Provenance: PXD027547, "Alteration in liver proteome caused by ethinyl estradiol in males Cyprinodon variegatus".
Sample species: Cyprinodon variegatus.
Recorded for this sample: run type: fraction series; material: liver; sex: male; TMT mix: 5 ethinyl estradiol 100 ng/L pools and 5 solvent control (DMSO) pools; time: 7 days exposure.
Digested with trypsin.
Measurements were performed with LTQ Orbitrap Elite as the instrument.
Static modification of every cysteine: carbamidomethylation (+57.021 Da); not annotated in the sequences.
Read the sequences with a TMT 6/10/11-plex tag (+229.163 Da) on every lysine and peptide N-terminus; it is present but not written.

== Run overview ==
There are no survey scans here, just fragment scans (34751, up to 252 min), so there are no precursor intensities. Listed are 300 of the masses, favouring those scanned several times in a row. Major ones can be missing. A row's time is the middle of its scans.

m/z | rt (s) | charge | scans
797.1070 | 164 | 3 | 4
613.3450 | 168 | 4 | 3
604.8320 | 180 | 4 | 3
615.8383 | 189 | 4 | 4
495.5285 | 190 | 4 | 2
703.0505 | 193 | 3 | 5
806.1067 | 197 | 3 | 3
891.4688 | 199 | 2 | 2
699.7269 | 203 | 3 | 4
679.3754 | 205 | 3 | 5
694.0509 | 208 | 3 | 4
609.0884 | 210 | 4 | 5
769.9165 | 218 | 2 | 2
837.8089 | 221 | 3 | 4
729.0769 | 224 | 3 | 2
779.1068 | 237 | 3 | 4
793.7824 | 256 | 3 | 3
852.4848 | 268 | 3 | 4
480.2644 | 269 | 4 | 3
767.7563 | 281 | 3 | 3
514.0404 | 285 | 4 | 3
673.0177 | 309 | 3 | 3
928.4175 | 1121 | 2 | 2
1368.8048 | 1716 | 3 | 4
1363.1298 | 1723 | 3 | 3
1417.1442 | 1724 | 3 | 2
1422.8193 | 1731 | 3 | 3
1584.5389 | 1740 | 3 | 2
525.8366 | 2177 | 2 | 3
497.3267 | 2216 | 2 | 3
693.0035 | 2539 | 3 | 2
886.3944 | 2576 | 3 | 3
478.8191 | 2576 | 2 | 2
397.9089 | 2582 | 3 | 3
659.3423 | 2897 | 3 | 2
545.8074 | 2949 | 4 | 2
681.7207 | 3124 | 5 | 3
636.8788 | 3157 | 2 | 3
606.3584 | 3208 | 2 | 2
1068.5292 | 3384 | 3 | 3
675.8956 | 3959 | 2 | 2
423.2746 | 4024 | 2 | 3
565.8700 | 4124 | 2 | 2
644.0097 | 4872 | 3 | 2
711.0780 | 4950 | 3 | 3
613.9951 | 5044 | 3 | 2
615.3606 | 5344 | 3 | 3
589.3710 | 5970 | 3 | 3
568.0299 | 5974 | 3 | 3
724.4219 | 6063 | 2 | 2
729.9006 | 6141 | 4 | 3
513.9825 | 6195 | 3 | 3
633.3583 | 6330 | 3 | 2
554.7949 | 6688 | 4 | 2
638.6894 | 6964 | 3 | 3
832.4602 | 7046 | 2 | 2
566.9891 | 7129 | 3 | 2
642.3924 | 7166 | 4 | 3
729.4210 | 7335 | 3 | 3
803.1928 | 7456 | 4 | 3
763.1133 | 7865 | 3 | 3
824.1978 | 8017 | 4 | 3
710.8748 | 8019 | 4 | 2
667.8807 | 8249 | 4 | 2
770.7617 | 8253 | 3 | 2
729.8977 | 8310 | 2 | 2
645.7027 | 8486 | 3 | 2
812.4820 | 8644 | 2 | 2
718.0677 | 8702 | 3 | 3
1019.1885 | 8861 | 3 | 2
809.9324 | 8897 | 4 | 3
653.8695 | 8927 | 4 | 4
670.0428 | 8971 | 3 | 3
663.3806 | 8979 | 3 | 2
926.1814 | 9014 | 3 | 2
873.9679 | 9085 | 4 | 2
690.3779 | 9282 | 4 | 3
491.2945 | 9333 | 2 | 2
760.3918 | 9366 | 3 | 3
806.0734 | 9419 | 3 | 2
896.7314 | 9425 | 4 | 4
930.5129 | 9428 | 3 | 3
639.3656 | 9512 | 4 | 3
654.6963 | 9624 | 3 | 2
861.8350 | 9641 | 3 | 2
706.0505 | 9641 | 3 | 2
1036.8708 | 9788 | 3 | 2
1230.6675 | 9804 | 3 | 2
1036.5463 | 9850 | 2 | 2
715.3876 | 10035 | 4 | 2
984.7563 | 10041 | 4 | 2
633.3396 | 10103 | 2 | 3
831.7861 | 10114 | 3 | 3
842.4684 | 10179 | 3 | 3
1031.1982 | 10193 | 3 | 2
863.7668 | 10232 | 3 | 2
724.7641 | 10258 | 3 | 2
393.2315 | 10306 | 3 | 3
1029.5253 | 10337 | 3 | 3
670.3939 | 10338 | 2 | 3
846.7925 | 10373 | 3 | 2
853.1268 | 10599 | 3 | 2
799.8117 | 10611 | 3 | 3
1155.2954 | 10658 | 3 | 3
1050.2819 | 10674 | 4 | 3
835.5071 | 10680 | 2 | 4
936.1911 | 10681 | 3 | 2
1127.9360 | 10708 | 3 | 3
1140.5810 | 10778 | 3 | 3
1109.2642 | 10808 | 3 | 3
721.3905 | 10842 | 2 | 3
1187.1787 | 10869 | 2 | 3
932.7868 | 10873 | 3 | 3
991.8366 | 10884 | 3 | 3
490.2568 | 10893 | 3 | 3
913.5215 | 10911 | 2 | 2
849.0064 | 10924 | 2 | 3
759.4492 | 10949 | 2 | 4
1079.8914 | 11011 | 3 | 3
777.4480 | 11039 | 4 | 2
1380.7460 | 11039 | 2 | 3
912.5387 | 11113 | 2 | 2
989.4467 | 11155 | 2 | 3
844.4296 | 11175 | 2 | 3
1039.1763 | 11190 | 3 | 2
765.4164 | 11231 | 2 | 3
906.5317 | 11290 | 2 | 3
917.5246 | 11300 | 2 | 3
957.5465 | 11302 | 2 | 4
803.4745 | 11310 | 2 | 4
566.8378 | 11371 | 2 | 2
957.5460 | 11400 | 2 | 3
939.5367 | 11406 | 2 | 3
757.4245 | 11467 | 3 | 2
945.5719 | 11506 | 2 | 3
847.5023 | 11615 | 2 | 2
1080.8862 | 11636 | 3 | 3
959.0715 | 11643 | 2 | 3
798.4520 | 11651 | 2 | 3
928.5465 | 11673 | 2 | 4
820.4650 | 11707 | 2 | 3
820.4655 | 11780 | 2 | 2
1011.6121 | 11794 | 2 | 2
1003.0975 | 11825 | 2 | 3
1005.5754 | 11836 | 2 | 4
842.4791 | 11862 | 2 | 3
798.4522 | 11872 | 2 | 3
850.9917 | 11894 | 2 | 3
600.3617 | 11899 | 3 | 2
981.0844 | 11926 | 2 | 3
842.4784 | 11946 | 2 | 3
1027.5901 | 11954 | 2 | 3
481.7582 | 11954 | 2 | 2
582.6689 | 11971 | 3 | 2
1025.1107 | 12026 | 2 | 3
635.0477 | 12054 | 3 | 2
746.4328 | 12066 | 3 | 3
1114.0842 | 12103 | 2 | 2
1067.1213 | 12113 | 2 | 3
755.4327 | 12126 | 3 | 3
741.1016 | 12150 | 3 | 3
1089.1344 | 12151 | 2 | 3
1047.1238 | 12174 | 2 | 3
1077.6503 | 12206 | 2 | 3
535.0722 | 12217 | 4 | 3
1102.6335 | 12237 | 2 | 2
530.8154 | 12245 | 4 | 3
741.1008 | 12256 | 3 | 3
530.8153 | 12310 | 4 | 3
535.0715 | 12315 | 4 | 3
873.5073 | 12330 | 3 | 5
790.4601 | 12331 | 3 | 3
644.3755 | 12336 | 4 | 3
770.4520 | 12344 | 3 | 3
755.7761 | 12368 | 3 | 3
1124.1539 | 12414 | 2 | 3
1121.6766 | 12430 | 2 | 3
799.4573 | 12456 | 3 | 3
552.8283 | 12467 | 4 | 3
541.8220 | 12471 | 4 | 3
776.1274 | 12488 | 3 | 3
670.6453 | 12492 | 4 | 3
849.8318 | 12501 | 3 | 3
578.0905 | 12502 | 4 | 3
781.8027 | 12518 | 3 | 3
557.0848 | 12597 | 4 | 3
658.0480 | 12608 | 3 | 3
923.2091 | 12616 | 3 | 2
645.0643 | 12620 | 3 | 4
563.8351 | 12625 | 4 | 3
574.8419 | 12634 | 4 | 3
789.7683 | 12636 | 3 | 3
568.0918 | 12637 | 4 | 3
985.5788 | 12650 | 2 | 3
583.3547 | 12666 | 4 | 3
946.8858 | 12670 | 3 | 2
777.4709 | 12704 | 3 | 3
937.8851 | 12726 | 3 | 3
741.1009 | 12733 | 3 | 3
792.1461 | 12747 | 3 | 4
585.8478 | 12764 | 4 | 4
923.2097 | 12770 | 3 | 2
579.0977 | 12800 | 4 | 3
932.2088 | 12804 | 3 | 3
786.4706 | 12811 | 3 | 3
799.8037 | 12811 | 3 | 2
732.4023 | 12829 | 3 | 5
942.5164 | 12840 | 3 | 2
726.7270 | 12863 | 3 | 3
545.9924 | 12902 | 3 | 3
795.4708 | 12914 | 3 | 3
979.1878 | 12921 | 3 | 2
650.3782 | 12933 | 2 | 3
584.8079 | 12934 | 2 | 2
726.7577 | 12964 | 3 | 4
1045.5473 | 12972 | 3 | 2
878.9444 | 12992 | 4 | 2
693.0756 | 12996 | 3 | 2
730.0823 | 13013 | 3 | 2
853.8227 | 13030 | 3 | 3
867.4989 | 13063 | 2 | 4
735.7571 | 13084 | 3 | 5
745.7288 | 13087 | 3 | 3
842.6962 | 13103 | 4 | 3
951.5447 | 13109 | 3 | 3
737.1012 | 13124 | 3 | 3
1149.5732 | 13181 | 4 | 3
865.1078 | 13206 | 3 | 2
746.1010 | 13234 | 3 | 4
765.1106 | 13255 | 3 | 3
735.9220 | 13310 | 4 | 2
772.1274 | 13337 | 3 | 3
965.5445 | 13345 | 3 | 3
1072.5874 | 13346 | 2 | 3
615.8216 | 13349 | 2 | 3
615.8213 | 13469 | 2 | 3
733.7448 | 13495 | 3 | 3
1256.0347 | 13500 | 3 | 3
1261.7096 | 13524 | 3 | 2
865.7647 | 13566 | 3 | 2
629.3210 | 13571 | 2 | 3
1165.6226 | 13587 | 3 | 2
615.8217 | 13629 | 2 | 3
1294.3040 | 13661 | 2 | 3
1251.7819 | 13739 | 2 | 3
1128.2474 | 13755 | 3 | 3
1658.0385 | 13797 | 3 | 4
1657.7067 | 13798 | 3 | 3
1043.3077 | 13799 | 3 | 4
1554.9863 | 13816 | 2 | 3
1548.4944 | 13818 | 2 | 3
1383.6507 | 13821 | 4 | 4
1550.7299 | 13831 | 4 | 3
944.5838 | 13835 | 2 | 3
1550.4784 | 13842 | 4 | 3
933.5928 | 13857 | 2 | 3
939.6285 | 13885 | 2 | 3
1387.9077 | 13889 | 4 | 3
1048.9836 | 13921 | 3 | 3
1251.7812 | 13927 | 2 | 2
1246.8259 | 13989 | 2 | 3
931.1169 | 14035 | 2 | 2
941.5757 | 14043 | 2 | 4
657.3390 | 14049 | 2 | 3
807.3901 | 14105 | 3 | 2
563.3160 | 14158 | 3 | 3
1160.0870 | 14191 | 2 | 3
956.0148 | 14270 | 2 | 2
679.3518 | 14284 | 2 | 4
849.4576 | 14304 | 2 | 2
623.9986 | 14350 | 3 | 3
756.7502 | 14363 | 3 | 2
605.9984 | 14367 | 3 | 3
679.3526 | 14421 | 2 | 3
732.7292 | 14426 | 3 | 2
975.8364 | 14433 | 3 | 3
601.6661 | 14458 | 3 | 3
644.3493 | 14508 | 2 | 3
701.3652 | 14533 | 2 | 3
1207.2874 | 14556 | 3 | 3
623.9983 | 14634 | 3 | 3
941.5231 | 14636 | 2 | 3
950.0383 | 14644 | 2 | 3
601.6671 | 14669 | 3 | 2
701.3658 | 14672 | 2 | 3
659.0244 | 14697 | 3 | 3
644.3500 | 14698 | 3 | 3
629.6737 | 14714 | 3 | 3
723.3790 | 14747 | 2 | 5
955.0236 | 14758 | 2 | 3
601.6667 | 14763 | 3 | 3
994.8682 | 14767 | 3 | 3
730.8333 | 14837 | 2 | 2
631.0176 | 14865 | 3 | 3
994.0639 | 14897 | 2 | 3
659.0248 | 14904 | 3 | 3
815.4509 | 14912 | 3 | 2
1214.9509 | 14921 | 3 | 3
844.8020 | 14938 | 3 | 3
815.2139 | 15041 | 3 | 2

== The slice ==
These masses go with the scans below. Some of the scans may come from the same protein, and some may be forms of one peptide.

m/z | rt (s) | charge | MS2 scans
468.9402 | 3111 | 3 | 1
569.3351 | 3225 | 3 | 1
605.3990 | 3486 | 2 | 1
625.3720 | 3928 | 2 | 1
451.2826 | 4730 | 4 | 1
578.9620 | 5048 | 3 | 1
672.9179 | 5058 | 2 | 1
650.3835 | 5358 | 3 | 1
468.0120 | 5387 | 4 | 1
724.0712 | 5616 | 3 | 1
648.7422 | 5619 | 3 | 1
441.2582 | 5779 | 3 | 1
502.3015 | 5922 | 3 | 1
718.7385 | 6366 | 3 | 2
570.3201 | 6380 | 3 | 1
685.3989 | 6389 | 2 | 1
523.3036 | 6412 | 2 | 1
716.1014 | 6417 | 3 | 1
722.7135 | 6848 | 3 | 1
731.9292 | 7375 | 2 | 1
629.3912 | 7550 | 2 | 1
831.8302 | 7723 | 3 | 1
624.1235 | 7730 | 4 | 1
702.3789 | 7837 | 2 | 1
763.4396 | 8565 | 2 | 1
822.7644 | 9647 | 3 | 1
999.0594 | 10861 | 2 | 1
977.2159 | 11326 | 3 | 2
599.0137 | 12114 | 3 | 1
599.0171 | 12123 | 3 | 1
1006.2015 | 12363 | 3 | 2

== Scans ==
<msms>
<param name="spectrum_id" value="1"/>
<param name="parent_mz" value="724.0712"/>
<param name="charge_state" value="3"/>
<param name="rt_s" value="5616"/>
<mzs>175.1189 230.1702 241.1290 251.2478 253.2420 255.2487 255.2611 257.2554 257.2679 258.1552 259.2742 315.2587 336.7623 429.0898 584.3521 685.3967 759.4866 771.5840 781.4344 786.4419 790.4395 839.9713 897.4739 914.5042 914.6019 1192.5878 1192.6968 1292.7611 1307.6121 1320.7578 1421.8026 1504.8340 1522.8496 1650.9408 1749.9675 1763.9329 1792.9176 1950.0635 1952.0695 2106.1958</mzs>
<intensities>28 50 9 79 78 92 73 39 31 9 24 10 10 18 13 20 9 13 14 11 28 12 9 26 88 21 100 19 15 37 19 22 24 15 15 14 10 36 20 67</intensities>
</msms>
Match: IKVDYDQTTGVAVM(ox)R
Chance of being right: 99%
Source protein: Enoyl-CoA delta isomerase 1, mitochondrial (A0A3Q2DX51)
Fragment ions:
175.1189,y1
230.1702,cleaved tag
258.1552,y2-CH4SO
315.2587,a1
584.3521,y6-CH4SO
685.3967,y7-CH4SO
771.5840,a3
781.4344,b10-H2O 2+
786.4419,y8-CH4SO
790.4395,b10 2+
839.9713,b11 2+
914.5042,y9-CH4SO
914.6019,b4
1192.5878,y11-CH4SO
1192.6968,b6
1292.7611,a7
1320.7578,b7
1421.8026,b8
1504.8340,b9-H2O
1522.8496,b9
1749.9675,b12

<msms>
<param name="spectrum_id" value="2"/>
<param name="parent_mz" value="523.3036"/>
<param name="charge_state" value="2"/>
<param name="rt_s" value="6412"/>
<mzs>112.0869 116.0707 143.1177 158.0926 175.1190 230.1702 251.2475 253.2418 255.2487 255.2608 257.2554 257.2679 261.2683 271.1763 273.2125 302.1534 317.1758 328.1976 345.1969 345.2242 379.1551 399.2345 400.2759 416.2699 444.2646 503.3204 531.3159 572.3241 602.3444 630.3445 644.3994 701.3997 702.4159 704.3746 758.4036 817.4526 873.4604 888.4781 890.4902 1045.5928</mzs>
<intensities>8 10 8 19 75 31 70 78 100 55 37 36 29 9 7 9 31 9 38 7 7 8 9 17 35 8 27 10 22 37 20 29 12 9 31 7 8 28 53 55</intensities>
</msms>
Match: DVWAGLR
Chance of being right: 99%
Source protein: Carnitine O-palmitoyltransferase 2, mitochondrial (A0A3Q2CFS4)
Fragment ions:
112.0869,R-NH3 immonium
158.0926,y1-NH3
175.1190,y1
230.1702,cleaved tag
271.1763,y2-NH3
328.1976,y3-NH3
345.1969,b1
345.2242,y3
399.2345,y4-NH3
416.2699,a2
444.2646,b2
602.3444,y5
630.3445,b3
758.4036,b5
1045.5928,parent

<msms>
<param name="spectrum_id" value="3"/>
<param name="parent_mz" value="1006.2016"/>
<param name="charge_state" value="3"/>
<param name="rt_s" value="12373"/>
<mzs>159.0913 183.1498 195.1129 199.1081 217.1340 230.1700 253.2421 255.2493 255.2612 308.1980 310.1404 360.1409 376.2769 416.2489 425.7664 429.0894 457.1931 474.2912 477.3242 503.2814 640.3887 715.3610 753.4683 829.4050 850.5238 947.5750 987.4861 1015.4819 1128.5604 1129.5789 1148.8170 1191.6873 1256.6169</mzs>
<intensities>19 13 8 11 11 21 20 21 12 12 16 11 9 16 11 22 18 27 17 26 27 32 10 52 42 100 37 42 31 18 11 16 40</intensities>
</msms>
Match: WSPDNWLQPTEELPFPPLYTK
Chance of being right: 99%
Source protein: Phytanoyl-CoA dioxygenase domain-containing protein 1 (A0A3Q2FXS6)
Fragment ions:
159.0913,W immonium
195.1129,int. PP
199.1081,int. PT
230.1700,cleaved tag
308.1980,int. PPL
360.1409,int. TEE
376.2769,y1
416.2489,b1
425.7664,y5 2+
457.1931,int. PTEE
474.2912,y6 2+
477.3242,y2
503.2814,b2
640.3887,y3
715.3610,b4
753.4683,y4
829.4050,b5
850.5238,y5
947.5750,y6
987.4861,a6
1015.4819,b6
1128.5604,b7
1191.6873,y8
1256.6169,b8

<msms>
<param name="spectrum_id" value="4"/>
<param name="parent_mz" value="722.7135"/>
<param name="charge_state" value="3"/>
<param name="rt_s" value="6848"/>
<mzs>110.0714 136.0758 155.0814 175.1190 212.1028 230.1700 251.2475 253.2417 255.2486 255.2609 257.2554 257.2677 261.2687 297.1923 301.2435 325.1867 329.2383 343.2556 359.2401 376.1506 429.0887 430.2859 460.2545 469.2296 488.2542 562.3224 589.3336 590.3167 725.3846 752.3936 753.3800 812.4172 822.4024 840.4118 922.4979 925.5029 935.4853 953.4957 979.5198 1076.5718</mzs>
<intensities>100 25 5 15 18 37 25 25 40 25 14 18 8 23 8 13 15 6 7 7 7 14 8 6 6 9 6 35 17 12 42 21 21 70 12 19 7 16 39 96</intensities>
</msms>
Match: VTCYSLHPGGIYTELAR
Chance of being right: 99%
Source protein: Dehydrogenase/reductase (SDR family) member 13b.1 (A0A3Q2DP90)
Fragment ions:
110.0714,H immonium
136.0758,Y immonium
155.0814,int. PG
175.1190,y1
212.1028,int. PGG
230.1700,cleaved tag
301.2435,a1
325.1867,int. PGGI
329.2383,b1
359.2401,y3
430.2859,b2
562.3224,a3
589.3336,y5
590.3167,b3
725.3846,a4
752.3936,y6
753.3800,b4
812.4172,a5
822.4024,b5-H2O
840.4118,b5
922.4979,y8
925.5029,a6
935.4853,b6-H2O
953.4957,b6
979.5198,y9
1076.5718,y10

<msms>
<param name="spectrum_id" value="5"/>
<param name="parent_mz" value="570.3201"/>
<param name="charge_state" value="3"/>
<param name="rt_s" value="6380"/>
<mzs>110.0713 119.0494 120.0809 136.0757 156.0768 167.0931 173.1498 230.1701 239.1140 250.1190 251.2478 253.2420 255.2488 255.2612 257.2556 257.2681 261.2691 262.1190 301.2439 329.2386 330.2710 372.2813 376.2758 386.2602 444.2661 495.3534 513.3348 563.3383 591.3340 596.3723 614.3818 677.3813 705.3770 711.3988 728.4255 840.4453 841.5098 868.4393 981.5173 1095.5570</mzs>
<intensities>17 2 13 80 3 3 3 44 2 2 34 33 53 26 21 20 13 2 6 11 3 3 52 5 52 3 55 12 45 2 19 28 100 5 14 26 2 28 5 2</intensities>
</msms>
Match: VDFNYLNTHK
Chance of being right: 99%
Source protein: Dehydrogenase/reductase (SDR family) member 13b.1 (A0A3Q2DP90)
Fragment ions:
110.0713,H immonium
120.0809,F immonium
136.0757,Y immonium
230.1701,cleaved tag
239.1140,int. TH
262.1190,int. FN
301.2439,a1
329.2386,b1
376.2758,y1
444.2661,b2
513.3348,y2
563.3383,a3
591.3340,b3
596.3723,y3-H2O
614.3818,y3
677.3813,a4
705.3770,b4
711.3988,y4-NH3
728.4255,y4
840.4453,a5
841.5098,y5
868.4393,b5
981.5173,b6

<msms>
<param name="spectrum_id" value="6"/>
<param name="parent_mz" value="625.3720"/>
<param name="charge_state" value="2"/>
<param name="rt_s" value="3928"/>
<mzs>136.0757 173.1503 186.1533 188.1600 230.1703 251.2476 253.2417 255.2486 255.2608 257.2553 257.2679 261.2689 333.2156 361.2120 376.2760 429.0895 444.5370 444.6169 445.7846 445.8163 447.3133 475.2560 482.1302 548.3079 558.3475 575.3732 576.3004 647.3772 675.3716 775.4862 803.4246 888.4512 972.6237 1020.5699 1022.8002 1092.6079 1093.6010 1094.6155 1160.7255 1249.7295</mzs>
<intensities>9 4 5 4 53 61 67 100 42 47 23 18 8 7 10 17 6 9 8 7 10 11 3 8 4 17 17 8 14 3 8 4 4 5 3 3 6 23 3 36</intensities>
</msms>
Match: MNTVQAK
Chance of being right: 90%
Source protein: Rapunzel 4 (A0A3Q2CU70)
Fragment ions:
230.1703,cleaved tag
333.2156,a1
361.2120,b1
376.2760,y1
447.3133,y2
475.2560,b2
548.3079,a3
558.3475,y3-NH3
575.3732,y3
576.3004,b3
647.3772,a4
675.3716,b4
775.4862,y5
803.4246,b5
1249.7295,parent

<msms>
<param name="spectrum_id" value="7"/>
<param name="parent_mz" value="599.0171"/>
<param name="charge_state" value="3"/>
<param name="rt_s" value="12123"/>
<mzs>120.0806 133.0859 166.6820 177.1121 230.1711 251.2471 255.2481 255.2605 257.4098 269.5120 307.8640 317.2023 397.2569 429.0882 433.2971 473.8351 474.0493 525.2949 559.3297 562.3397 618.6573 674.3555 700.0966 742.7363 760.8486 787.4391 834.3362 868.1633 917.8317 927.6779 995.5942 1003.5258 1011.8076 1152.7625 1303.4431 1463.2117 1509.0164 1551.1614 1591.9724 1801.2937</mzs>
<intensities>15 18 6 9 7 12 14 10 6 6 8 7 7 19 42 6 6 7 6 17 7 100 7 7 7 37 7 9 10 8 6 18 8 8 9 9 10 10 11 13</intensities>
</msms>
Match: SLEDIFSVLEGK
Chance of being right: 95%
Source protein: Carnitine O-palmitoyltransferase 2, mitochondrial (A0A3Q2CFS4)
Fragment ions:
120.0806,F immonium
230.1711,cleaved tag
317.2023,b1
433.2971,y2
559.3297,b3
562.3397,y3
674.3555,b4
787.4391,b5
1003.5258,b7-H2O

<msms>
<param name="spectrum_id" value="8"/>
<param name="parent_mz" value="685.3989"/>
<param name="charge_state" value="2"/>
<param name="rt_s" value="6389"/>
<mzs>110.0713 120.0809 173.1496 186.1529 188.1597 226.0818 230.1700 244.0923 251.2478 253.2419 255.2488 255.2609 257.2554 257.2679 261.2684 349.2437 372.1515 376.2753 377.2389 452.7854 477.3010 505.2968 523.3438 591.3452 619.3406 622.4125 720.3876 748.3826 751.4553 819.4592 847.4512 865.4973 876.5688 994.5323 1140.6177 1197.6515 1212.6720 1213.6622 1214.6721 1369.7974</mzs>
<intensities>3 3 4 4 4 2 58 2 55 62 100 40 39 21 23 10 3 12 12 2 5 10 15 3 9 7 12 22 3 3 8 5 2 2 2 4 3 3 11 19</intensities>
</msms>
Match: FQNEVFK
Chance of being right: 99%
Source protein: Carnitine O-palmitoyltransferase 2, mitochondrial (A0A3Q2CFS4)
Fragment ions:
120.0809,F immonium
230.1700,cleaved tag
349.2437,a1
372.1515,int. QNE
376.2753,y1
377.2389,b1
477.3010,a2
505.2968,b2
523.3438,y2
591.3452,a3
619.3406,b3
622.4125,y3
720.3876,a4
748.3826,b4
751.4553,y4
819.4592,a5
847.4512,b5
865.4973,y5

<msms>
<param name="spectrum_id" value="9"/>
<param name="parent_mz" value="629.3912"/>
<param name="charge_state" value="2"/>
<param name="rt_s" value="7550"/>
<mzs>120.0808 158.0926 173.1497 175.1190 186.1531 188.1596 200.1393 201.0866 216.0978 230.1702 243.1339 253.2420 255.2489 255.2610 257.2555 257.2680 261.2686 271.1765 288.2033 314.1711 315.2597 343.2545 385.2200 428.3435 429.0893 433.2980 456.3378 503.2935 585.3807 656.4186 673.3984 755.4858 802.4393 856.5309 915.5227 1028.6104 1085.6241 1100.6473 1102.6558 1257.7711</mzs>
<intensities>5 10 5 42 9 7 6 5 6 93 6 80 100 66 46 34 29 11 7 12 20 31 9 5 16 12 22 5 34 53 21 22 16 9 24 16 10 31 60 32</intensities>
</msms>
Match: LIEAVTNLR
Chance of being right: 99%
Source protein: B box-type domain-containing protein (A0A3Q2CRF7)
Fragment ions:
158.0926,y1-NH3
175.1190,y1
230.1702,cleaved tag
271.1765,y2-NH3
288.2033,y2
314.1711,int. IEA
315.2597,a1
343.2545,b1
385.2200,y3-NH3
428.3435,a2
456.3378,b2
503.2935,y4
585.3807,b3
656.4186,b4
673.3984,y6
755.4858,b5
802.4393,y7
856.5309,b6
915.5227,y8
1257.7711,parent

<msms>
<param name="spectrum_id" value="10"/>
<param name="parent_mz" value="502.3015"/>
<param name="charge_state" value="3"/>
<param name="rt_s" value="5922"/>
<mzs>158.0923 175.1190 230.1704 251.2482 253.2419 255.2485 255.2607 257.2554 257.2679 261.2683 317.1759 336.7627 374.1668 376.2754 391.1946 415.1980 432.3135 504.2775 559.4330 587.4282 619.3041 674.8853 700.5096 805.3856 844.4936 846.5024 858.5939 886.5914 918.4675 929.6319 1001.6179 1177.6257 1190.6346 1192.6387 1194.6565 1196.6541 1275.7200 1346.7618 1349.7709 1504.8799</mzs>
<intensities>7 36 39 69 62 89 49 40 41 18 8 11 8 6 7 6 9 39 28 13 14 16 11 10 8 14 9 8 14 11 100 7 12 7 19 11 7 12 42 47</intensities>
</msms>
Match: KLWDISER
Chance of being right: 99%
Source protein: Dehydrogenase/reductase (SDR family) member 13b.1 (A0A3Q2DP90)
Fragment ions:
158.0923,y1-NH3
175.1190,y1
230.1704,cleaved tag
374.1668,y3-NH3
391.1946,y3
415.1980,int. LWD
504.2775,y4
559.4330,a1
587.4282,b1
619.3041,y5
700.5096,b2
805.3856,y6
858.5939,a3
886.5914,b3
918.4675,y7
1001.6179,b4
1504.8799,parent

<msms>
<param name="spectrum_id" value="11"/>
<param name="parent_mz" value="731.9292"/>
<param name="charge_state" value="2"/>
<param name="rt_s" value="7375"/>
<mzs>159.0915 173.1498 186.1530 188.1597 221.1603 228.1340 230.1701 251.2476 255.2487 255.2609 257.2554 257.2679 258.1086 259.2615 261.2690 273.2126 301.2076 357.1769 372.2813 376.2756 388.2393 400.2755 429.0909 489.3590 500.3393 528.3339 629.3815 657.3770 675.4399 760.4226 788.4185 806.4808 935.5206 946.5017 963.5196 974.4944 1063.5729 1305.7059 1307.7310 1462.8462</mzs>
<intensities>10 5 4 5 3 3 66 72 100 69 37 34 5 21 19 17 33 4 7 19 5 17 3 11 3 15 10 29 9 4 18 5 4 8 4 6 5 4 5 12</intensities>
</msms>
Match: AVQEMWLK
Chance of being right: 99%
Source protein: Enoyl-CoA delta isomerase 1, mitochondrial (A0A3Q2DX51)
Fragment ions:
159.0915,W immonium
230.1701,cleaved tag
273.2126,a1
301.2076,b1
357.1769,int. VQE
372.2813,a2
376.2756,y1
400.2755,b2
489.3590,y2
500.3393,a3
528.3339,b3
629.3815,a4
657.3770,b4
675.4399,y3
760.4226,a5
788.4185,b5
806.4808,y4
935.5206,y5
946.5017,a6
974.4944,b6
1063.5729,y6
1462.8462,parent

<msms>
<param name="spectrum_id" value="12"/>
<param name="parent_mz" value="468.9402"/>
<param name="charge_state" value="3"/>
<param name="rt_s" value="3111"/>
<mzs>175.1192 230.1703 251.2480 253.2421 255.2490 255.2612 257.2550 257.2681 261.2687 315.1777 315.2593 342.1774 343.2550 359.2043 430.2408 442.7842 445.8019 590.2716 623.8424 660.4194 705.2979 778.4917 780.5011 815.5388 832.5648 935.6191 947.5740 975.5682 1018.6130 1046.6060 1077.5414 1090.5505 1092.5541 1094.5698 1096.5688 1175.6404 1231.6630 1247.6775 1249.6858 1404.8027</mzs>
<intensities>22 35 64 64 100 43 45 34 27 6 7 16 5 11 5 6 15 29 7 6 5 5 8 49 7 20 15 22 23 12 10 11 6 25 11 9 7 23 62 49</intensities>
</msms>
Match: LKDCAPSR
Chance of being right: 99%
Source protein: Dehydrogenase/reductase (SDR family) member 13b.1 (A0A3Q2DP90)
Fragment ions:
175.1192,y1
230.1703,cleaved tag
315.2593,a1
342.1774,y3-NH3
343.2550,b1
359.2043,y3
430.2408,y4
590.2716,y5
705.2979,y6
815.5388,b3
947.5740,a4
975.5682,b4
1018.6130,a5
1046.6060,b5
1404.8027,parent

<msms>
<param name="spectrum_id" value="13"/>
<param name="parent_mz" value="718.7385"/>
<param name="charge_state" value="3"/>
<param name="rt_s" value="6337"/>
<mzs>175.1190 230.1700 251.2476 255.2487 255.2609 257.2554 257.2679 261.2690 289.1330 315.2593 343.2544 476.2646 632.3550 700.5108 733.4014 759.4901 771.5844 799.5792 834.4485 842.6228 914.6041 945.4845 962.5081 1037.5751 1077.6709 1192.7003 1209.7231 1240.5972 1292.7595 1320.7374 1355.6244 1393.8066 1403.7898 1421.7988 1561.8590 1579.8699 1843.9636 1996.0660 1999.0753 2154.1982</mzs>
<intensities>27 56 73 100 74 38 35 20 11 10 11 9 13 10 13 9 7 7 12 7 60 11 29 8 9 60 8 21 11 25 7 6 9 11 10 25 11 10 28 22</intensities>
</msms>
Compared with scan 1, this peptide measures about 16.00 Da lighter. Shared peaks include scan 1's b4, b6, b8 and y1.
Match: IKVDYDQTTGVAVMR
Chance of being right: 99%
Source protein: Enoyl-CoA delta isomerase 1, mitochondrial (A0A3Q2DX51)
Fragment ions:
175.1190,y1
230.1700,cleaved tag
289.1330,y2-NH3
315.2593,a1
343.2544,b1
476.2646,y4
632.3550,y6
700.5108,b2
733.4014,y7
771.5844,a3
799.5792,b3
834.4485,y8
914.6041,b4
945.4845,y9-NH3
962.5081,y9
1077.6709,b5
1192.7003,b6
1240.5972,y11
1355.6244,y12
1393.8066,a8
1403.7898,b8-H2O
1421.7988,b8
1561.8590,b10-H2O
1579.8699,b10
2154.1982,parent

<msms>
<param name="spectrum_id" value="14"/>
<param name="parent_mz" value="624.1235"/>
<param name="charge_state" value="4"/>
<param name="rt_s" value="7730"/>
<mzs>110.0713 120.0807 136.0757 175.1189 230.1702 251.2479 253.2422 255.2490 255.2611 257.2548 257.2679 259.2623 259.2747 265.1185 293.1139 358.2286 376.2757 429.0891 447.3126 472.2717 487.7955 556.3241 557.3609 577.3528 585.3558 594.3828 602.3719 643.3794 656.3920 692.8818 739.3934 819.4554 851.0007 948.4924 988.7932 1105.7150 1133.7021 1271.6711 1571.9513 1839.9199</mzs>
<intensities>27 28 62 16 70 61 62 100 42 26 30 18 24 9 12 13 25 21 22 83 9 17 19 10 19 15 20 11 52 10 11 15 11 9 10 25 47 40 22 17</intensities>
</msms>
Match: YLAAQKPLLDEAQFAK
Chance of being right: 90%
Source protein: Carnitine O-palmitoyltransferase 2, mitochondrial (A0A3Q2CFS4)
Fragment ions:
120.0807,F immonium
136.0757,Y immonium
230.1702,cleaved tag
376.2757,y1
447.3126,y2
557.3609,int. AQK
577.3528,b3
594.3828,y3
851.0007,b11 2+
1105.7150,a6
1133.7021,b6
1571.9513,b10

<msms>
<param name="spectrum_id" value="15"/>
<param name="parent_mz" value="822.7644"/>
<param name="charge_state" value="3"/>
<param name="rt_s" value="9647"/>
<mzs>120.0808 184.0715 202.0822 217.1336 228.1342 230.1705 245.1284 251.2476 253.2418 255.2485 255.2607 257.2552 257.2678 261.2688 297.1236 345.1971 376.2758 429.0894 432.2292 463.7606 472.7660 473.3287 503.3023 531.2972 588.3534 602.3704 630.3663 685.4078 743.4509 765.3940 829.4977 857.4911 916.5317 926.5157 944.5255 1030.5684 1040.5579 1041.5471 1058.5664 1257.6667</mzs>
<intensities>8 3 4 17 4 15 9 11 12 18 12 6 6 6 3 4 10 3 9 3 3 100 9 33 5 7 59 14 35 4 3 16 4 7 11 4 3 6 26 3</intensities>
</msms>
Match: DSVVLNSNPFMSFNPDPK
Chance of being right: 99%
Source protein: Carnitine O-palmitoyltransferase 2, mitochondrial (A0A3Q2CFS4)
Fragment ions:
120.0808,F immonium
184.0715,int. NS-H2O
202.0822,int. NS
217.1336,int. PF-CO
228.1342,int. LN
230.1705,cleaved tag
245.1284,int. PF
345.1971,b1
376.2758,y1
432.2292,b2
473.3287,y2
503.3023,a3
531.2972,b3
588.3534,y3
602.3704,a4
630.3663,b4
685.4078,y4
743.4509,b5
829.4977,a6
857.4911,b6
916.5317,a7
926.5157,b7-H2O
944.5255,b7
1030.5684,a8
1040.5579,b8-H2O
1041.5471,b8-NH3
1058.5664,b8

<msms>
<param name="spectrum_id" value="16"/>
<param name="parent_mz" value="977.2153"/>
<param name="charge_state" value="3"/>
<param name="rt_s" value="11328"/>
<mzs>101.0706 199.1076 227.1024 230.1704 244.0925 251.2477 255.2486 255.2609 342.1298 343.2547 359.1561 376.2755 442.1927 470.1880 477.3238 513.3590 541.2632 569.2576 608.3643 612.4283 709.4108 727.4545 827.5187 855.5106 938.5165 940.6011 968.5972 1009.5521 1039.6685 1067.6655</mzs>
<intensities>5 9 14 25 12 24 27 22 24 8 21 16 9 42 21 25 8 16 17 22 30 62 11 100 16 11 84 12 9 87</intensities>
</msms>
Match: IGLVDQLVPEDQVLTAATQTMTK
Chance of being right: 99%
Source protein: Enoyl-CoA delta isomerase 1, mitochondrial (A0A3Q2DX51)
Fragment ions:
101.0706,Q immonium
199.1076,int. PE-CO
227.1024,int. PE
230.1704,cleaved tag
244.0925,int. DQ
342.1298,int. PED
343.2547,b1
376.2755,y1
470.1880,int. PEDQ
477.3238,y2
513.3590,b3
569.2576,int. PEDQV
608.3643,y3
612.4283,b4
709.4108,y4
727.4545,b5
827.5187,a6
855.5106,b6
938.5165,y6
940.6011,a7
968.5972,b7
1009.5521,y7
1039.6685,a8
1067.6655,b8

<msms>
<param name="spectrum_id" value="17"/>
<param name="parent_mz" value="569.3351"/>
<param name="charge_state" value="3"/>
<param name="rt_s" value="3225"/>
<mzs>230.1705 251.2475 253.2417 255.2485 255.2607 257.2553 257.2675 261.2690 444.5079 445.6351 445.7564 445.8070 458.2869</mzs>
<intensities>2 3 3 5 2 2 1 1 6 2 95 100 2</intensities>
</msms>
Match: KVNDCPTGK
Chance of being right: 50%
Source protein: Rapunzel 4 (A0A3Q2CU70), if the peptide is right
Fragment ions:
230.1705,cleaved tag
458.2869,b4 2+

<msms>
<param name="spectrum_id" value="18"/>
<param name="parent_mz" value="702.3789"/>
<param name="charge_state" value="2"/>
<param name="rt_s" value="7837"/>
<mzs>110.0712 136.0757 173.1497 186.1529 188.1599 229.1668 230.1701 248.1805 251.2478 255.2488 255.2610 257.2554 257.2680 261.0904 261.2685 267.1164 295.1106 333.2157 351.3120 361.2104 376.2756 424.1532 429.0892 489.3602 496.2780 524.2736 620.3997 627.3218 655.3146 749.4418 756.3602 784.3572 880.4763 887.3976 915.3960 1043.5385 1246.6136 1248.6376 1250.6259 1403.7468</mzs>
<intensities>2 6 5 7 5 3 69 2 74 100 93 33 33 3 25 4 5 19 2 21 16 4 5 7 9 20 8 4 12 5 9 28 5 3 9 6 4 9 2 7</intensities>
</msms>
Match: MYMEMLK
Chance of being right: 99%
Source protein: Enoyl-CoA delta isomerase 1, mitochondrial (A0A3Q2DX51)
Fragment ions:
136.0757,Y immonium
230.1701,cleaved tag
333.2157,a1
361.2104,b1
376.2756,y1
424.1532,int. YME
489.3602,y2
496.2780,a2
524.2736,b2
620.3997,y3
627.3218,a3
655.3146,b3
749.4418,y4
756.3602,a4
784.3572,b4
880.4763,y5
887.3976,a5
915.3960,b5
1043.5385,y6
1403.7468,parent

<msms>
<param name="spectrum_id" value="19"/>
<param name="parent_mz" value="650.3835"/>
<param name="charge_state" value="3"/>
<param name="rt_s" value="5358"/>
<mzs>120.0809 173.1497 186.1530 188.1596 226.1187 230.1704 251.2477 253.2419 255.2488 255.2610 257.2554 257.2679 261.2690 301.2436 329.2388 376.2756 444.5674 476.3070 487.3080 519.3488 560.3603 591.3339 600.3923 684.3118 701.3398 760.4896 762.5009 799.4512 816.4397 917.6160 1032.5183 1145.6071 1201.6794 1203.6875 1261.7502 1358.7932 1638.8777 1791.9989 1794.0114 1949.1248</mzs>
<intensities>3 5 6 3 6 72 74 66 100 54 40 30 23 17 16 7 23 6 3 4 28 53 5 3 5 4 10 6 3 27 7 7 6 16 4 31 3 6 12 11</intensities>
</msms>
Match: VFDPQTDKPSK
Chance of being right: 99%
Source protein: Actin-related protein 2/3 complex subunit 3 (A0A3Q2DMU1)
Fragment ions:
120.0809,F immonium
230.1704,cleaved tag
301.2436,a1
329.2388,b1
376.2756,y1
476.3070,b2
560.3603,y3
591.3339,b3
799.4512,int. PQTDK
816.4397,b5
917.6160,y4
1032.5183,b7
1261.7502,y7
1358.7932,y8
1949.1248,parent

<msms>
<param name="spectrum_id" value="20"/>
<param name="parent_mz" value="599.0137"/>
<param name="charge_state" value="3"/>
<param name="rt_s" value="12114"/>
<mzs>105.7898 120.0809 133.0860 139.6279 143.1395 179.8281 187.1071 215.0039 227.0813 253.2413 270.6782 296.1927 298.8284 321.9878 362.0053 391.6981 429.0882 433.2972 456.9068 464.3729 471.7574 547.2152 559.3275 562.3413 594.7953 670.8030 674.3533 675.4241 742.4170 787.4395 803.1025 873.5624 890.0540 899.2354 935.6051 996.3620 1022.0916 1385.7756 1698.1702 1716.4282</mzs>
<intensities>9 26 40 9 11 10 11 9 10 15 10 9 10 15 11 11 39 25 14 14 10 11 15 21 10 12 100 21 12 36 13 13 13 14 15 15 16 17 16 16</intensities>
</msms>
The same precursor as scan 7 and at about the same time. Shared peaks include that scan's b3, b4, b5, y2 and y3.
Match: SLEDIFSVLEGK
Chance of being right: 99%
Source protein: Carnitine O-palmitoyltransferase 2, mitochondrial (A0A3Q2CFS4)
Fragment ions:
120.0809,F immonium
433.2972,y2
559.3275,b3
562.3413,y3
674.3533,b4
675.4241,y4
787.4395,b5

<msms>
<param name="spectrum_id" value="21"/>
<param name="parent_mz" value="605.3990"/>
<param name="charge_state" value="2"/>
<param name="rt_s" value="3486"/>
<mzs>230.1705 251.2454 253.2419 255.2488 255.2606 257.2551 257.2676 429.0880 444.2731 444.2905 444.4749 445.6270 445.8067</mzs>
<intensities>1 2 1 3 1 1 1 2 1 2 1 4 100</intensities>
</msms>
Match: no peptide assigned

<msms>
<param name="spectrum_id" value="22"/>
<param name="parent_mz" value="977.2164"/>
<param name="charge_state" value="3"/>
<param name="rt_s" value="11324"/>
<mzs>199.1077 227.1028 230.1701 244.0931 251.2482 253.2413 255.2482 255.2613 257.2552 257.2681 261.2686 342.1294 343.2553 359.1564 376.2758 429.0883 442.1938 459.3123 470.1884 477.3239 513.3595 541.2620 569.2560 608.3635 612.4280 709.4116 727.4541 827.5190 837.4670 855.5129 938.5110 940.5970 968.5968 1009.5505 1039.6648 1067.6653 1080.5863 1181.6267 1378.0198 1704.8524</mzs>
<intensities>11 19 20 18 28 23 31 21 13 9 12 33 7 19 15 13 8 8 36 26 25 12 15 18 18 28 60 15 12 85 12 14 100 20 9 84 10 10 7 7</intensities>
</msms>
The same precursor as scan 16 and at about the same time. Shared peaks include scan 16's b7, b8, y1, y2, y3, y4, y6 and y7.
Match: IGLVDQLVPEDQVLTAATQTMTK
Chance of being right: 99%
Source protein: Enoyl-CoA delta isomerase 1, mitochondrial (A0A3Q2DX51)
Fragment ions:
199.1077,int. PE-CO
227.1028,int. PE
230.1701,cleaved tag
244.0931,int. DQ
342.1294,int. PED
343.2553,b1
376.2758,y1
459.3123,y2-H2O
470.1884,int. PEDQ
477.3239,y2
513.3595,b3
569.2560,int. PEDQV
608.3635,y3
612.4280,b4
709.4116,y4
727.4541,b5
827.5190,a6
837.4670,y5
855.5129,b6
938.5110,y6
940.5970,a7
968.5968,b7
1009.5505,y7
1039.6648,a8
1067.6653,b8
1080.5863,y8

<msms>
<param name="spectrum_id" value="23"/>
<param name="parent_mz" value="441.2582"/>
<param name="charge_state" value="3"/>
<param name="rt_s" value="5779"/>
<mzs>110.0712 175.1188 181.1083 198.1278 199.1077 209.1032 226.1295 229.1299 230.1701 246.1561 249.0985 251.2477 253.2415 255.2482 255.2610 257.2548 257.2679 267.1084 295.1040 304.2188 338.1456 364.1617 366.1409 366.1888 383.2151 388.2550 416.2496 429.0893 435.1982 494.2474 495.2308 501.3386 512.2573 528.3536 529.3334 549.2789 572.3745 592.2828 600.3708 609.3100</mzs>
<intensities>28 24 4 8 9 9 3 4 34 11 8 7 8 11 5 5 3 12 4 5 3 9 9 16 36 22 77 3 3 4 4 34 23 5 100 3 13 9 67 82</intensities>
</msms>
Match: WLAIPEHAR
Chance of being right: 99%
Source protein: Enoyl-CoA delta isomerase 1, mitochondrial (A0A3Q2DX51)
Fragment ions:
110.0712,H immonium
175.1188,y1
181.1083,int. HA-CO
209.1032,int. HA
229.1299,y2-NH3
230.1701,cleaved tag
246.1561,y2
249.0985,int. EH-H2O
267.1084,int. EH
338.1456,int. EHA
364.1617,int. PEH
366.1888,y3-NH3
383.2151,y3
388.2550,a1
416.2496,b1
435.1982,int. PEHA
494.2474,y4-H2O
495.2308,y4-NH3
501.3386,a2
512.2573,y4
529.3334,b2
572.3745,a3
592.2828,y5-NH3
600.3708,b3
609.3100,y5

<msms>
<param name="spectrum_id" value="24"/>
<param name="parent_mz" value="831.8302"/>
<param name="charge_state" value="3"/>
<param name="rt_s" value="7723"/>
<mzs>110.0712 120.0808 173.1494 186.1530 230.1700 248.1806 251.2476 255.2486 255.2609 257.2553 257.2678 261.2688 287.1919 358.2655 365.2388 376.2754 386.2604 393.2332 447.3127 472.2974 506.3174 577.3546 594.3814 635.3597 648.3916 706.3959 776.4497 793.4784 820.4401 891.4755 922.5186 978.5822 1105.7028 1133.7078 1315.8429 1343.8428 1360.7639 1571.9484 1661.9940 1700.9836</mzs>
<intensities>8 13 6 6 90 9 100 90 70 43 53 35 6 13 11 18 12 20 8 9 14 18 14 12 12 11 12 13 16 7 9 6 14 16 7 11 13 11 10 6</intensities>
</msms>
Same neutral mass as scan 14, in a different charge state and at about the same time. Shared peaks include scan 14's b3, b6, b10, y1, y2 and y3.
Match: YLAAQKPLLDEAQFAK
Chance of being right: 99%
Source protein: Carnitine O-palmitoyltransferase 2, mitochondrial (A0A3Q2CFS4)
Fragment ions:
120.0808,F immonium
230.1700,cleaved tag
358.2655,y1-H2O
365.2388,a1
376.2754,y1
393.2332,b1
447.3127,y2
506.3174,b2
577.3546,b3
594.3814,y3
648.3916,b4
776.4497,b5
793.4784,y5
922.5186,y6
1133.7078,b6
1315.8429,a8
1343.8428,b8
1360.7639,y10
1571.9484,b10
1700.9836,b11

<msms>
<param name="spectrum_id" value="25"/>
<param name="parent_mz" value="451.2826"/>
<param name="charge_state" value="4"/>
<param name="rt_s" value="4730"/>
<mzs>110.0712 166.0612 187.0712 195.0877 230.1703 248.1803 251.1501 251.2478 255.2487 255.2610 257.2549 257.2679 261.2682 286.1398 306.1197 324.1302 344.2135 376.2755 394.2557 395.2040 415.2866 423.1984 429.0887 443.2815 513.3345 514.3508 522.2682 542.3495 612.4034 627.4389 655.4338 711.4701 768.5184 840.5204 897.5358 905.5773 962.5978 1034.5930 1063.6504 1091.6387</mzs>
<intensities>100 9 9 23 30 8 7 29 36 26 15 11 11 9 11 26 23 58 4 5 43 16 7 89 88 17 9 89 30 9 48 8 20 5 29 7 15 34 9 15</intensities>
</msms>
Match: GGVVLIHGEVVHK
Chance of being right: 99%
Source protein: Phytanoyl-CoA dioxygenase domain-containing protein 1 (A0A3Q2FXS6)
Fragment ions:
110.0712,H immonium
187.0712,int. GE
195.0877,int. HG
230.1703,cleaved tag
251.1501,int. IH
286.1398,int. GEV
306.1197,int. HGE-H2O
324.1302,int. HGE
344.2135,b2
376.2755,y1
415.2866,a3
423.1984,int. HGEV
443.2815,b3
513.3345,y2
542.3495,b4
612.4034,y3
627.4389,a5
655.4338,b5
711.4701,y4
768.5184,b6
840.5204,y5
897.5358,y6
905.5773,b7
962.5978,b8
1034.5930,y7
1063.6504,a9
1091.6387,b9

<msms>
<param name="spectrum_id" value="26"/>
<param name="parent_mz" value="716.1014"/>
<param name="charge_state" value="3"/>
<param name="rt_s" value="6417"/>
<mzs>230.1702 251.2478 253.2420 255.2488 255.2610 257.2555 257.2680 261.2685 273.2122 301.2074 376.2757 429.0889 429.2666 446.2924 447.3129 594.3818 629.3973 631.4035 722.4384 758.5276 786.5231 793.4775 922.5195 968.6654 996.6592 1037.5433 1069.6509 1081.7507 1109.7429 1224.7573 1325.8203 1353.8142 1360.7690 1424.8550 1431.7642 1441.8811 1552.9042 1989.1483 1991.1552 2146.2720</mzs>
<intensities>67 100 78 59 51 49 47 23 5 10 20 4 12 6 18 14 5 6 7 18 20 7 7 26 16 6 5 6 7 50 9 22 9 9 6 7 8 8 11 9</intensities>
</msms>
Relative to scan 14, the neutral mass is about 347.18 Da lighter. The peaks in common include that scan's y1, y2 and y3. Shifted by that mass: scan 14's b6 to 786.5231 (b3 here).
Match: AQKPLLDEAQFAK
Chance of being right: 99%
Source protein: Carnitine O-palmitoyltransferase 2, mitochondrial (A0A3Q2CFS4)
Fragment ions:
230.1702,cleaved tag
273.2122,a1
301.2074,b1
376.2757,y1
429.2666,b2
447.3129,y2
594.3818,y3
722.4384,y4
758.5276,a3
786.5231,b3
793.4775,y5
922.5195,y6
968.6654,a5
996.6592,b5
1037.5433,y7
1081.7507,a6
1109.7429,b6
1325.8203,a8
1353.8142,b8
1360.7690,y10
1424.8550,b9
1552.9042,b10
2146.2720,parent

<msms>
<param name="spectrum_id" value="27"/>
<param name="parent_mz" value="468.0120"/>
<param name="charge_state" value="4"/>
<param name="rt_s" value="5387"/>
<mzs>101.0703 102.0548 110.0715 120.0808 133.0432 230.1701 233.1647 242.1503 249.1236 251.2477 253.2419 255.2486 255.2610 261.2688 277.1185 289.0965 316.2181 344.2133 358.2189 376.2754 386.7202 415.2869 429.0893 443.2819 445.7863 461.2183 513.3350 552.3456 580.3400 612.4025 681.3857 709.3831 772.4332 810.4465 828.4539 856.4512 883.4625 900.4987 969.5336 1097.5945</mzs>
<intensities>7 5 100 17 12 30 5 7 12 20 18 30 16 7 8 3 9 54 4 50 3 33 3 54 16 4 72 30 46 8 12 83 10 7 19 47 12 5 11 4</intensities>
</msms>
Match: NVHEFLQCVHK
Chance of being right: 99%
Source protein: Carnitine O-palmitoyltransferase 2, mitochondrial (A0A3Q2CFS4)
Fragment ions:
101.0703,Q immonium
102.0548,E immonium
110.0715,H immonium
120.0808,F immonium
133.0432,C(cam) immonium
230.1701,cleaved tag
242.1503,int. LQ
249.1236,int. EF-CO
277.1185,int. EF
289.0965,int. QC
316.2181,a1
344.2133,b1
376.2754,y1
386.7202,y4 2+
415.2869,a2
443.2819,b2
513.3350,y2
552.3456,a3
580.3400,b3
612.4025,y3
681.3857,a4
709.3831,b4
772.4332,y4
828.4539,a5
856.4512,b5
883.4625,y5-NH3
900.4987,y5
969.5336,b6
1097.5945,b7

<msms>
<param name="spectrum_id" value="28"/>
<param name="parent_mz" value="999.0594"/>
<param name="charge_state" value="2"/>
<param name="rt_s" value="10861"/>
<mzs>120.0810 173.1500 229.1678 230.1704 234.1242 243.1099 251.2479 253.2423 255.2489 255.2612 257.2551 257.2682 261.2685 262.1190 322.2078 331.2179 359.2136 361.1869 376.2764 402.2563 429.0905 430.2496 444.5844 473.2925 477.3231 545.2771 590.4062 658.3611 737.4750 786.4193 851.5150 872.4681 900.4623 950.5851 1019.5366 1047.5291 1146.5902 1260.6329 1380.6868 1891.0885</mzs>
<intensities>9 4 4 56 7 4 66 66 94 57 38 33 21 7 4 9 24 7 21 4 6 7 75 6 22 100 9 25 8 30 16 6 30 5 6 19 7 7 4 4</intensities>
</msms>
Match: EADIQNFVNFITK
Chance of being right: 99%
Source protein: Enoyl-CoA delta isomerase 1, mitochondrial (A0A3Q2DX51)
Fragment ions:
120.0810,F immonium
230.1704,cleaved tag
331.2179,a1
359.2136,b1
361.1869,int. NFV
376.2764,y1
402.2563,a2
430.2496,b2
477.3231,y2
545.2771,b3
590.4062,y3
658.3611,b4
737.4750,y4
786.4193,b5
851.5150,y5
872.4681,a6
900.4623,b6
950.5851,y6
1019.5366,a7
1047.5291,b7
1146.5902,b8
1260.6329,b9

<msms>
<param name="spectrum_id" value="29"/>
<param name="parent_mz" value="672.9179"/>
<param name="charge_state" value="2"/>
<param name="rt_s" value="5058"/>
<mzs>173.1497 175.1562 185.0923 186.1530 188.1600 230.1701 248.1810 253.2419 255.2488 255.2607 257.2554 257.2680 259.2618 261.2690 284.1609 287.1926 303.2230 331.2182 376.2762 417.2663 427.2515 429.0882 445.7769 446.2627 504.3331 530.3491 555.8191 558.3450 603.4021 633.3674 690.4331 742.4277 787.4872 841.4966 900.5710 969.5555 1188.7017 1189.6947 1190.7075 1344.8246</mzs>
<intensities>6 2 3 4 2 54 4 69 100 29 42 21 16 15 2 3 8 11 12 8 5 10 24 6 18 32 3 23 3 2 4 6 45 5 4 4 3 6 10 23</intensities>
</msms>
Match: TNLPSVQK
Chance of being right: 99%
Source protein: D-glutamate cyclase (A0A3Q2EJY0)
Fragment ions:
230.1701,cleaved tag
284.1609,int. PSV
303.2230,a1
331.2182,b1
376.2762,y1
417.2663,a2
427.2515,b2-H2O
504.3331,y2
530.3491,a3
558.3450,b3
603.4021,y3
690.4331,y4
742.4277,b5
787.4872,y5
841.4966,b6
900.5710,y6
969.5555,b7
1344.8246,parent

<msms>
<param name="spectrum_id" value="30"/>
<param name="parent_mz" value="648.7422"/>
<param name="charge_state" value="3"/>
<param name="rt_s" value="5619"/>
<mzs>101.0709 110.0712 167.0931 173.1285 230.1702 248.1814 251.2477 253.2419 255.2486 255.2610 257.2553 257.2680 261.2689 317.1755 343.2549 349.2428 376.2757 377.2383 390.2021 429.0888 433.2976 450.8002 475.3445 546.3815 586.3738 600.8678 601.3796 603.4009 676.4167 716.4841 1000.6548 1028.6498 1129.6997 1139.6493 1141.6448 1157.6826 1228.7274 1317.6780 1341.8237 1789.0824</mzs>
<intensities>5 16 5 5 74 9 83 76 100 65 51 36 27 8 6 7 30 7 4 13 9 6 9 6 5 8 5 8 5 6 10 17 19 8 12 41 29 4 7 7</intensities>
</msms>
Match: LKAEQEALQVK
Chance of being right: 99%
Source protein: B box-type domain-containing protein (A0A3Q2CRF7)
Fragment ions:
101.0709,Q immonium
230.1702,cleaved tag
343.2549,b1
376.2757,y1
450.8002,b4 2+
475.3445,y2
586.3738,y3-NH3
603.4009,y3
716.4841,y4
1000.6548,a5
1028.6498,b5
1129.6997,a6
1157.6826,b6
1228.7274,b7
1341.8237,b8

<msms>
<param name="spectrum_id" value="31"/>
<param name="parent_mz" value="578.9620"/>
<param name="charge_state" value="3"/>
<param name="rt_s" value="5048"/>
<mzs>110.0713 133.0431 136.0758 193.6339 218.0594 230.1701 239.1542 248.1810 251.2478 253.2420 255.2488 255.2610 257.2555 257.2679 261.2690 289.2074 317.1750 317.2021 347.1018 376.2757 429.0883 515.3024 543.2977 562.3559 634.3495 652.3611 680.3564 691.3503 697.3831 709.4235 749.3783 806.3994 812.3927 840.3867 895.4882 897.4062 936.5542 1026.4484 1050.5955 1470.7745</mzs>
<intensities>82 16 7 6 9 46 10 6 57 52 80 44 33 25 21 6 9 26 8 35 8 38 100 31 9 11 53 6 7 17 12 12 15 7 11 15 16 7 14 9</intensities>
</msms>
Match: SPEHCGEFWK
Chance of being right: 99%
Source protein: Enoyl-CoA delta isomerase 1, mitochondrial (A0A3Q2DX51)
Fragment ions:
110.0713,H immonium
133.0431,C(cam) immonium
218.0594,int. CG
230.1701,cleaved tag
289.2074,a1
317.2021,b1
347.1018,int. CGE
376.2757,y1
515.3024,a3
543.2977,b3
562.3559,y2
652.3611,a4
680.3564,b4
709.4235,y3
812.3927,a5
840.3867,b5
895.4882,y5
897.4062,b6
1026.4484,b7

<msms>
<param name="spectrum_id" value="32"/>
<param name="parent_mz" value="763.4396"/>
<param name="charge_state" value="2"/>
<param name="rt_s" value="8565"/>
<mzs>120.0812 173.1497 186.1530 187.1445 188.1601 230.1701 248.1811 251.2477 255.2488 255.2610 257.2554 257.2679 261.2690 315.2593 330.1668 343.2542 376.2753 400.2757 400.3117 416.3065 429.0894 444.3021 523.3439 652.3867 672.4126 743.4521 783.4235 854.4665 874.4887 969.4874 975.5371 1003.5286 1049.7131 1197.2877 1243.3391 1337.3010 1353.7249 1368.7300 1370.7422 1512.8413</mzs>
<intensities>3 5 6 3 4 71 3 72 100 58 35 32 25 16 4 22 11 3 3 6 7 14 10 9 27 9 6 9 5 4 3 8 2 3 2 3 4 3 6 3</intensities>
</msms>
Match: LTIDAMEFK
Chance of being right: 99%
Source protein: Carnitine O-palmitoyltransferase 2, mitochondrial (A0A3Q2CFS4)
Fragment ions:
120.0812,F immonium
230.1701,cleaved tag
315.2593,a1
330.1668,int. TID
343.2542,b1
376.2753,y1
416.3065,a2
444.3021,b2
523.3439,y2
652.3867,y3
672.4126,b4
743.4521,b5
783.4235,y4
854.4665,y5
874.4887,b6
969.4874,y6
975.5371,a7
1003.5286,b7

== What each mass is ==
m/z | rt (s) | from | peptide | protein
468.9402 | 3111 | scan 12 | LKDCAPSR | Dehydrogenase/reductase (SDR family) member 13b.1 (A0A3Q2DP90)
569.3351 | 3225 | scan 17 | KVNDCPTGK (uncertain) | Rapunzel 4 (A0A3Q2CU70), if the peptide is right
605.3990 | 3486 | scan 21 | unknown | -
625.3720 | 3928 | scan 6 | MNTVQAK | Rapunzel 4 (A0A3Q2CU70)
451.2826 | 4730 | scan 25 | GGVVLIHGEVVHK | Phytanoyl-CoA dioxygenase domain-containing protein 1 (A0A3Q2FXS6)
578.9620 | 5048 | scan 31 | SPEHCGEFWK | Enoyl-CoA delta isomerase 1, mitochondrial (A0A3Q2DX51)
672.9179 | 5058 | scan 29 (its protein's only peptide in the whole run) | TNLPSVQK | D-glutamate cyclase (A0A3Q2EJY0) (rests on one peptide)
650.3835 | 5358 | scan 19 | VFDPQTDKPSK | Actin-related protein 2/3 complex subunit 3 (A0A3Q2DMU1)
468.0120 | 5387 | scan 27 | NVHEFLQCVHK | Carnitine O-palmitoyltransferase 2, mitochondrial (A0A3Q2CFS4)
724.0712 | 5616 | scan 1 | IKVDYDQTTGVAVM(ox)R | Enoyl-CoA delta isomerase 1, mitochondrial (A0A3Q2DX51)
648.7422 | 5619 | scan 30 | LKAEQEALQVK | B box-type domain-containing protein (A0A3Q2CRF7)
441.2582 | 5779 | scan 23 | WLAIPEHAR | Enoyl-CoA delta isomerase 1, mitochondrial (A0A3Q2DX51)
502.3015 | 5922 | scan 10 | KLWDISER | Dehydrogenase/reductase (SDR family) member 13b.1 (A0A3Q2DP90)
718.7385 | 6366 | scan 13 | IKVDYDQTTGVAVMR | Enoyl-CoA delta isomerase 1, mitochondrial (A0A3Q2DX51)
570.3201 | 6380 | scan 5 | VDFNYLNTHK | Dehydrogenase/reductase (SDR family) member 13b.1 (A0A3Q2DP90)
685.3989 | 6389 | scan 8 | FQNEVFK | Carnitine O-palmitoyltransferase 2, mitochondrial (A0A3Q2CFS4)
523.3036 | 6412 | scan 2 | DVWAGLR | Carnitine O-palmitoyltransferase 2, mitochondrial (A0A3Q2CFS4)
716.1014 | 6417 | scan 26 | AQKPLLDEAQFAK | Carnitine O-palmitoyltransferase 2, mitochondrial (A0A3Q2CFS4)
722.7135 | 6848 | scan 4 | VTCYSLHPGGIYTELAR | Dehydrogenase/reductase (SDR family) member 13b.1 (A0A3Q2DP90)
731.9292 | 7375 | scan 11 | AVQEMWLK | Enoyl-CoA delta isomerase 1, mitochondrial (A0A3Q2DX51)
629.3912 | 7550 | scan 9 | LIEAVTNLR | B box-type domain-containing protein (A0A3Q2CRF7)
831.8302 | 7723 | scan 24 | YLAAQKPLLDEAQFAK | Carnitine O-palmitoyltransferase 2, mitochondrial (A0A3Q2CFS4)
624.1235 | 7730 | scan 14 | YLAAQKPLLDEAQFAK | Carnitine O-palmitoyltransferase 2, mitochondrial (A0A3Q2CFS4)
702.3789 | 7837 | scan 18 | MYMEMLK | Enoyl-CoA delta isomerase 1, mitochondrial (A0A3Q2DX51)
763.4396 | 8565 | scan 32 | LTIDAMEFK | Carnitine O-palmitoyltransferase 2, mitochondrial (A0A3Q2CFS4)
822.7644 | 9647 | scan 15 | DSVVLNSNPFMSFNPDPK | Carnitine O-palmitoyltransferase 2, mitochondrial (A0A3Q2CFS4)
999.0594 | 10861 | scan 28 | EADIQNFVNFITK | Enoyl-CoA delta isomerase 1, mitochondrial (A0A3Q2DX51)
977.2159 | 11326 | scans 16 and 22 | IGLVDQLVPEDQVLTAATQTMTK | Enoyl-CoA delta isomerase 1, mitochondrial (A0A3Q2DX51)
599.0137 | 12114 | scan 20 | SLEDIFSVLEGK | Carnitine O-palmitoyltransferase 2, mitochondrial (A0A3Q2CFS4)
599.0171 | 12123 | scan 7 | SLEDIFSVLEGK | Carnitine O-palmitoyltransferase 2, mitochondrial (A0A3Q2CFS4)
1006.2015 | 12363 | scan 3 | WSPDNWLQPTEELPFPPLYTK | Phytanoyl-CoA dioxygenase domain-containing protein 1 (A0A3Q2FXS6)

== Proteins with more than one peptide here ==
- Scans 1, 11, 13, 16, 18, 22, 23, 28 and 31: 7 peptides of Enoyl-CoA delta isomerase 1, mitochondrial (A0A3Q2DX51). These scans cover residues 41-55, 111-128, 214-245, 265-277 and 286-292 of its 296 residues.
- Scans 2, 7, 8, 14, 15, 20, 24, 26, 27 and 32: 8 peptides of Carnitine O-palmitoyltransferase 2, mitochondrial (A0A3Q2CFS4). These scans cover residues 74-89, 135-152, 307-313, 393-399, 451-459 and 642-664 of its 667 residues.
- Scans 3 and 25: 2 peptides of Phytanoyl-CoA dioxygenase domain-containing protein 1 (A0A3Q2FXS6). These scans cover residues 253-265 and 290-310 of its 310 residues.
- Scans 4, 5, 10 and 12: 4 peptides of Dehydrogenase/reductase (SDR family) member 13b.1 (A0A3Q2DP90). These scans cover residues 156-163, 177-186, 224-240 and 305-312 of its 316 residues.
- Scans 9 and 30: 2 peptides of B box-type domain-containing protein (A0A3Q2CRF7). These scans cover residues 115-125 and 151-159 of its 499 residues.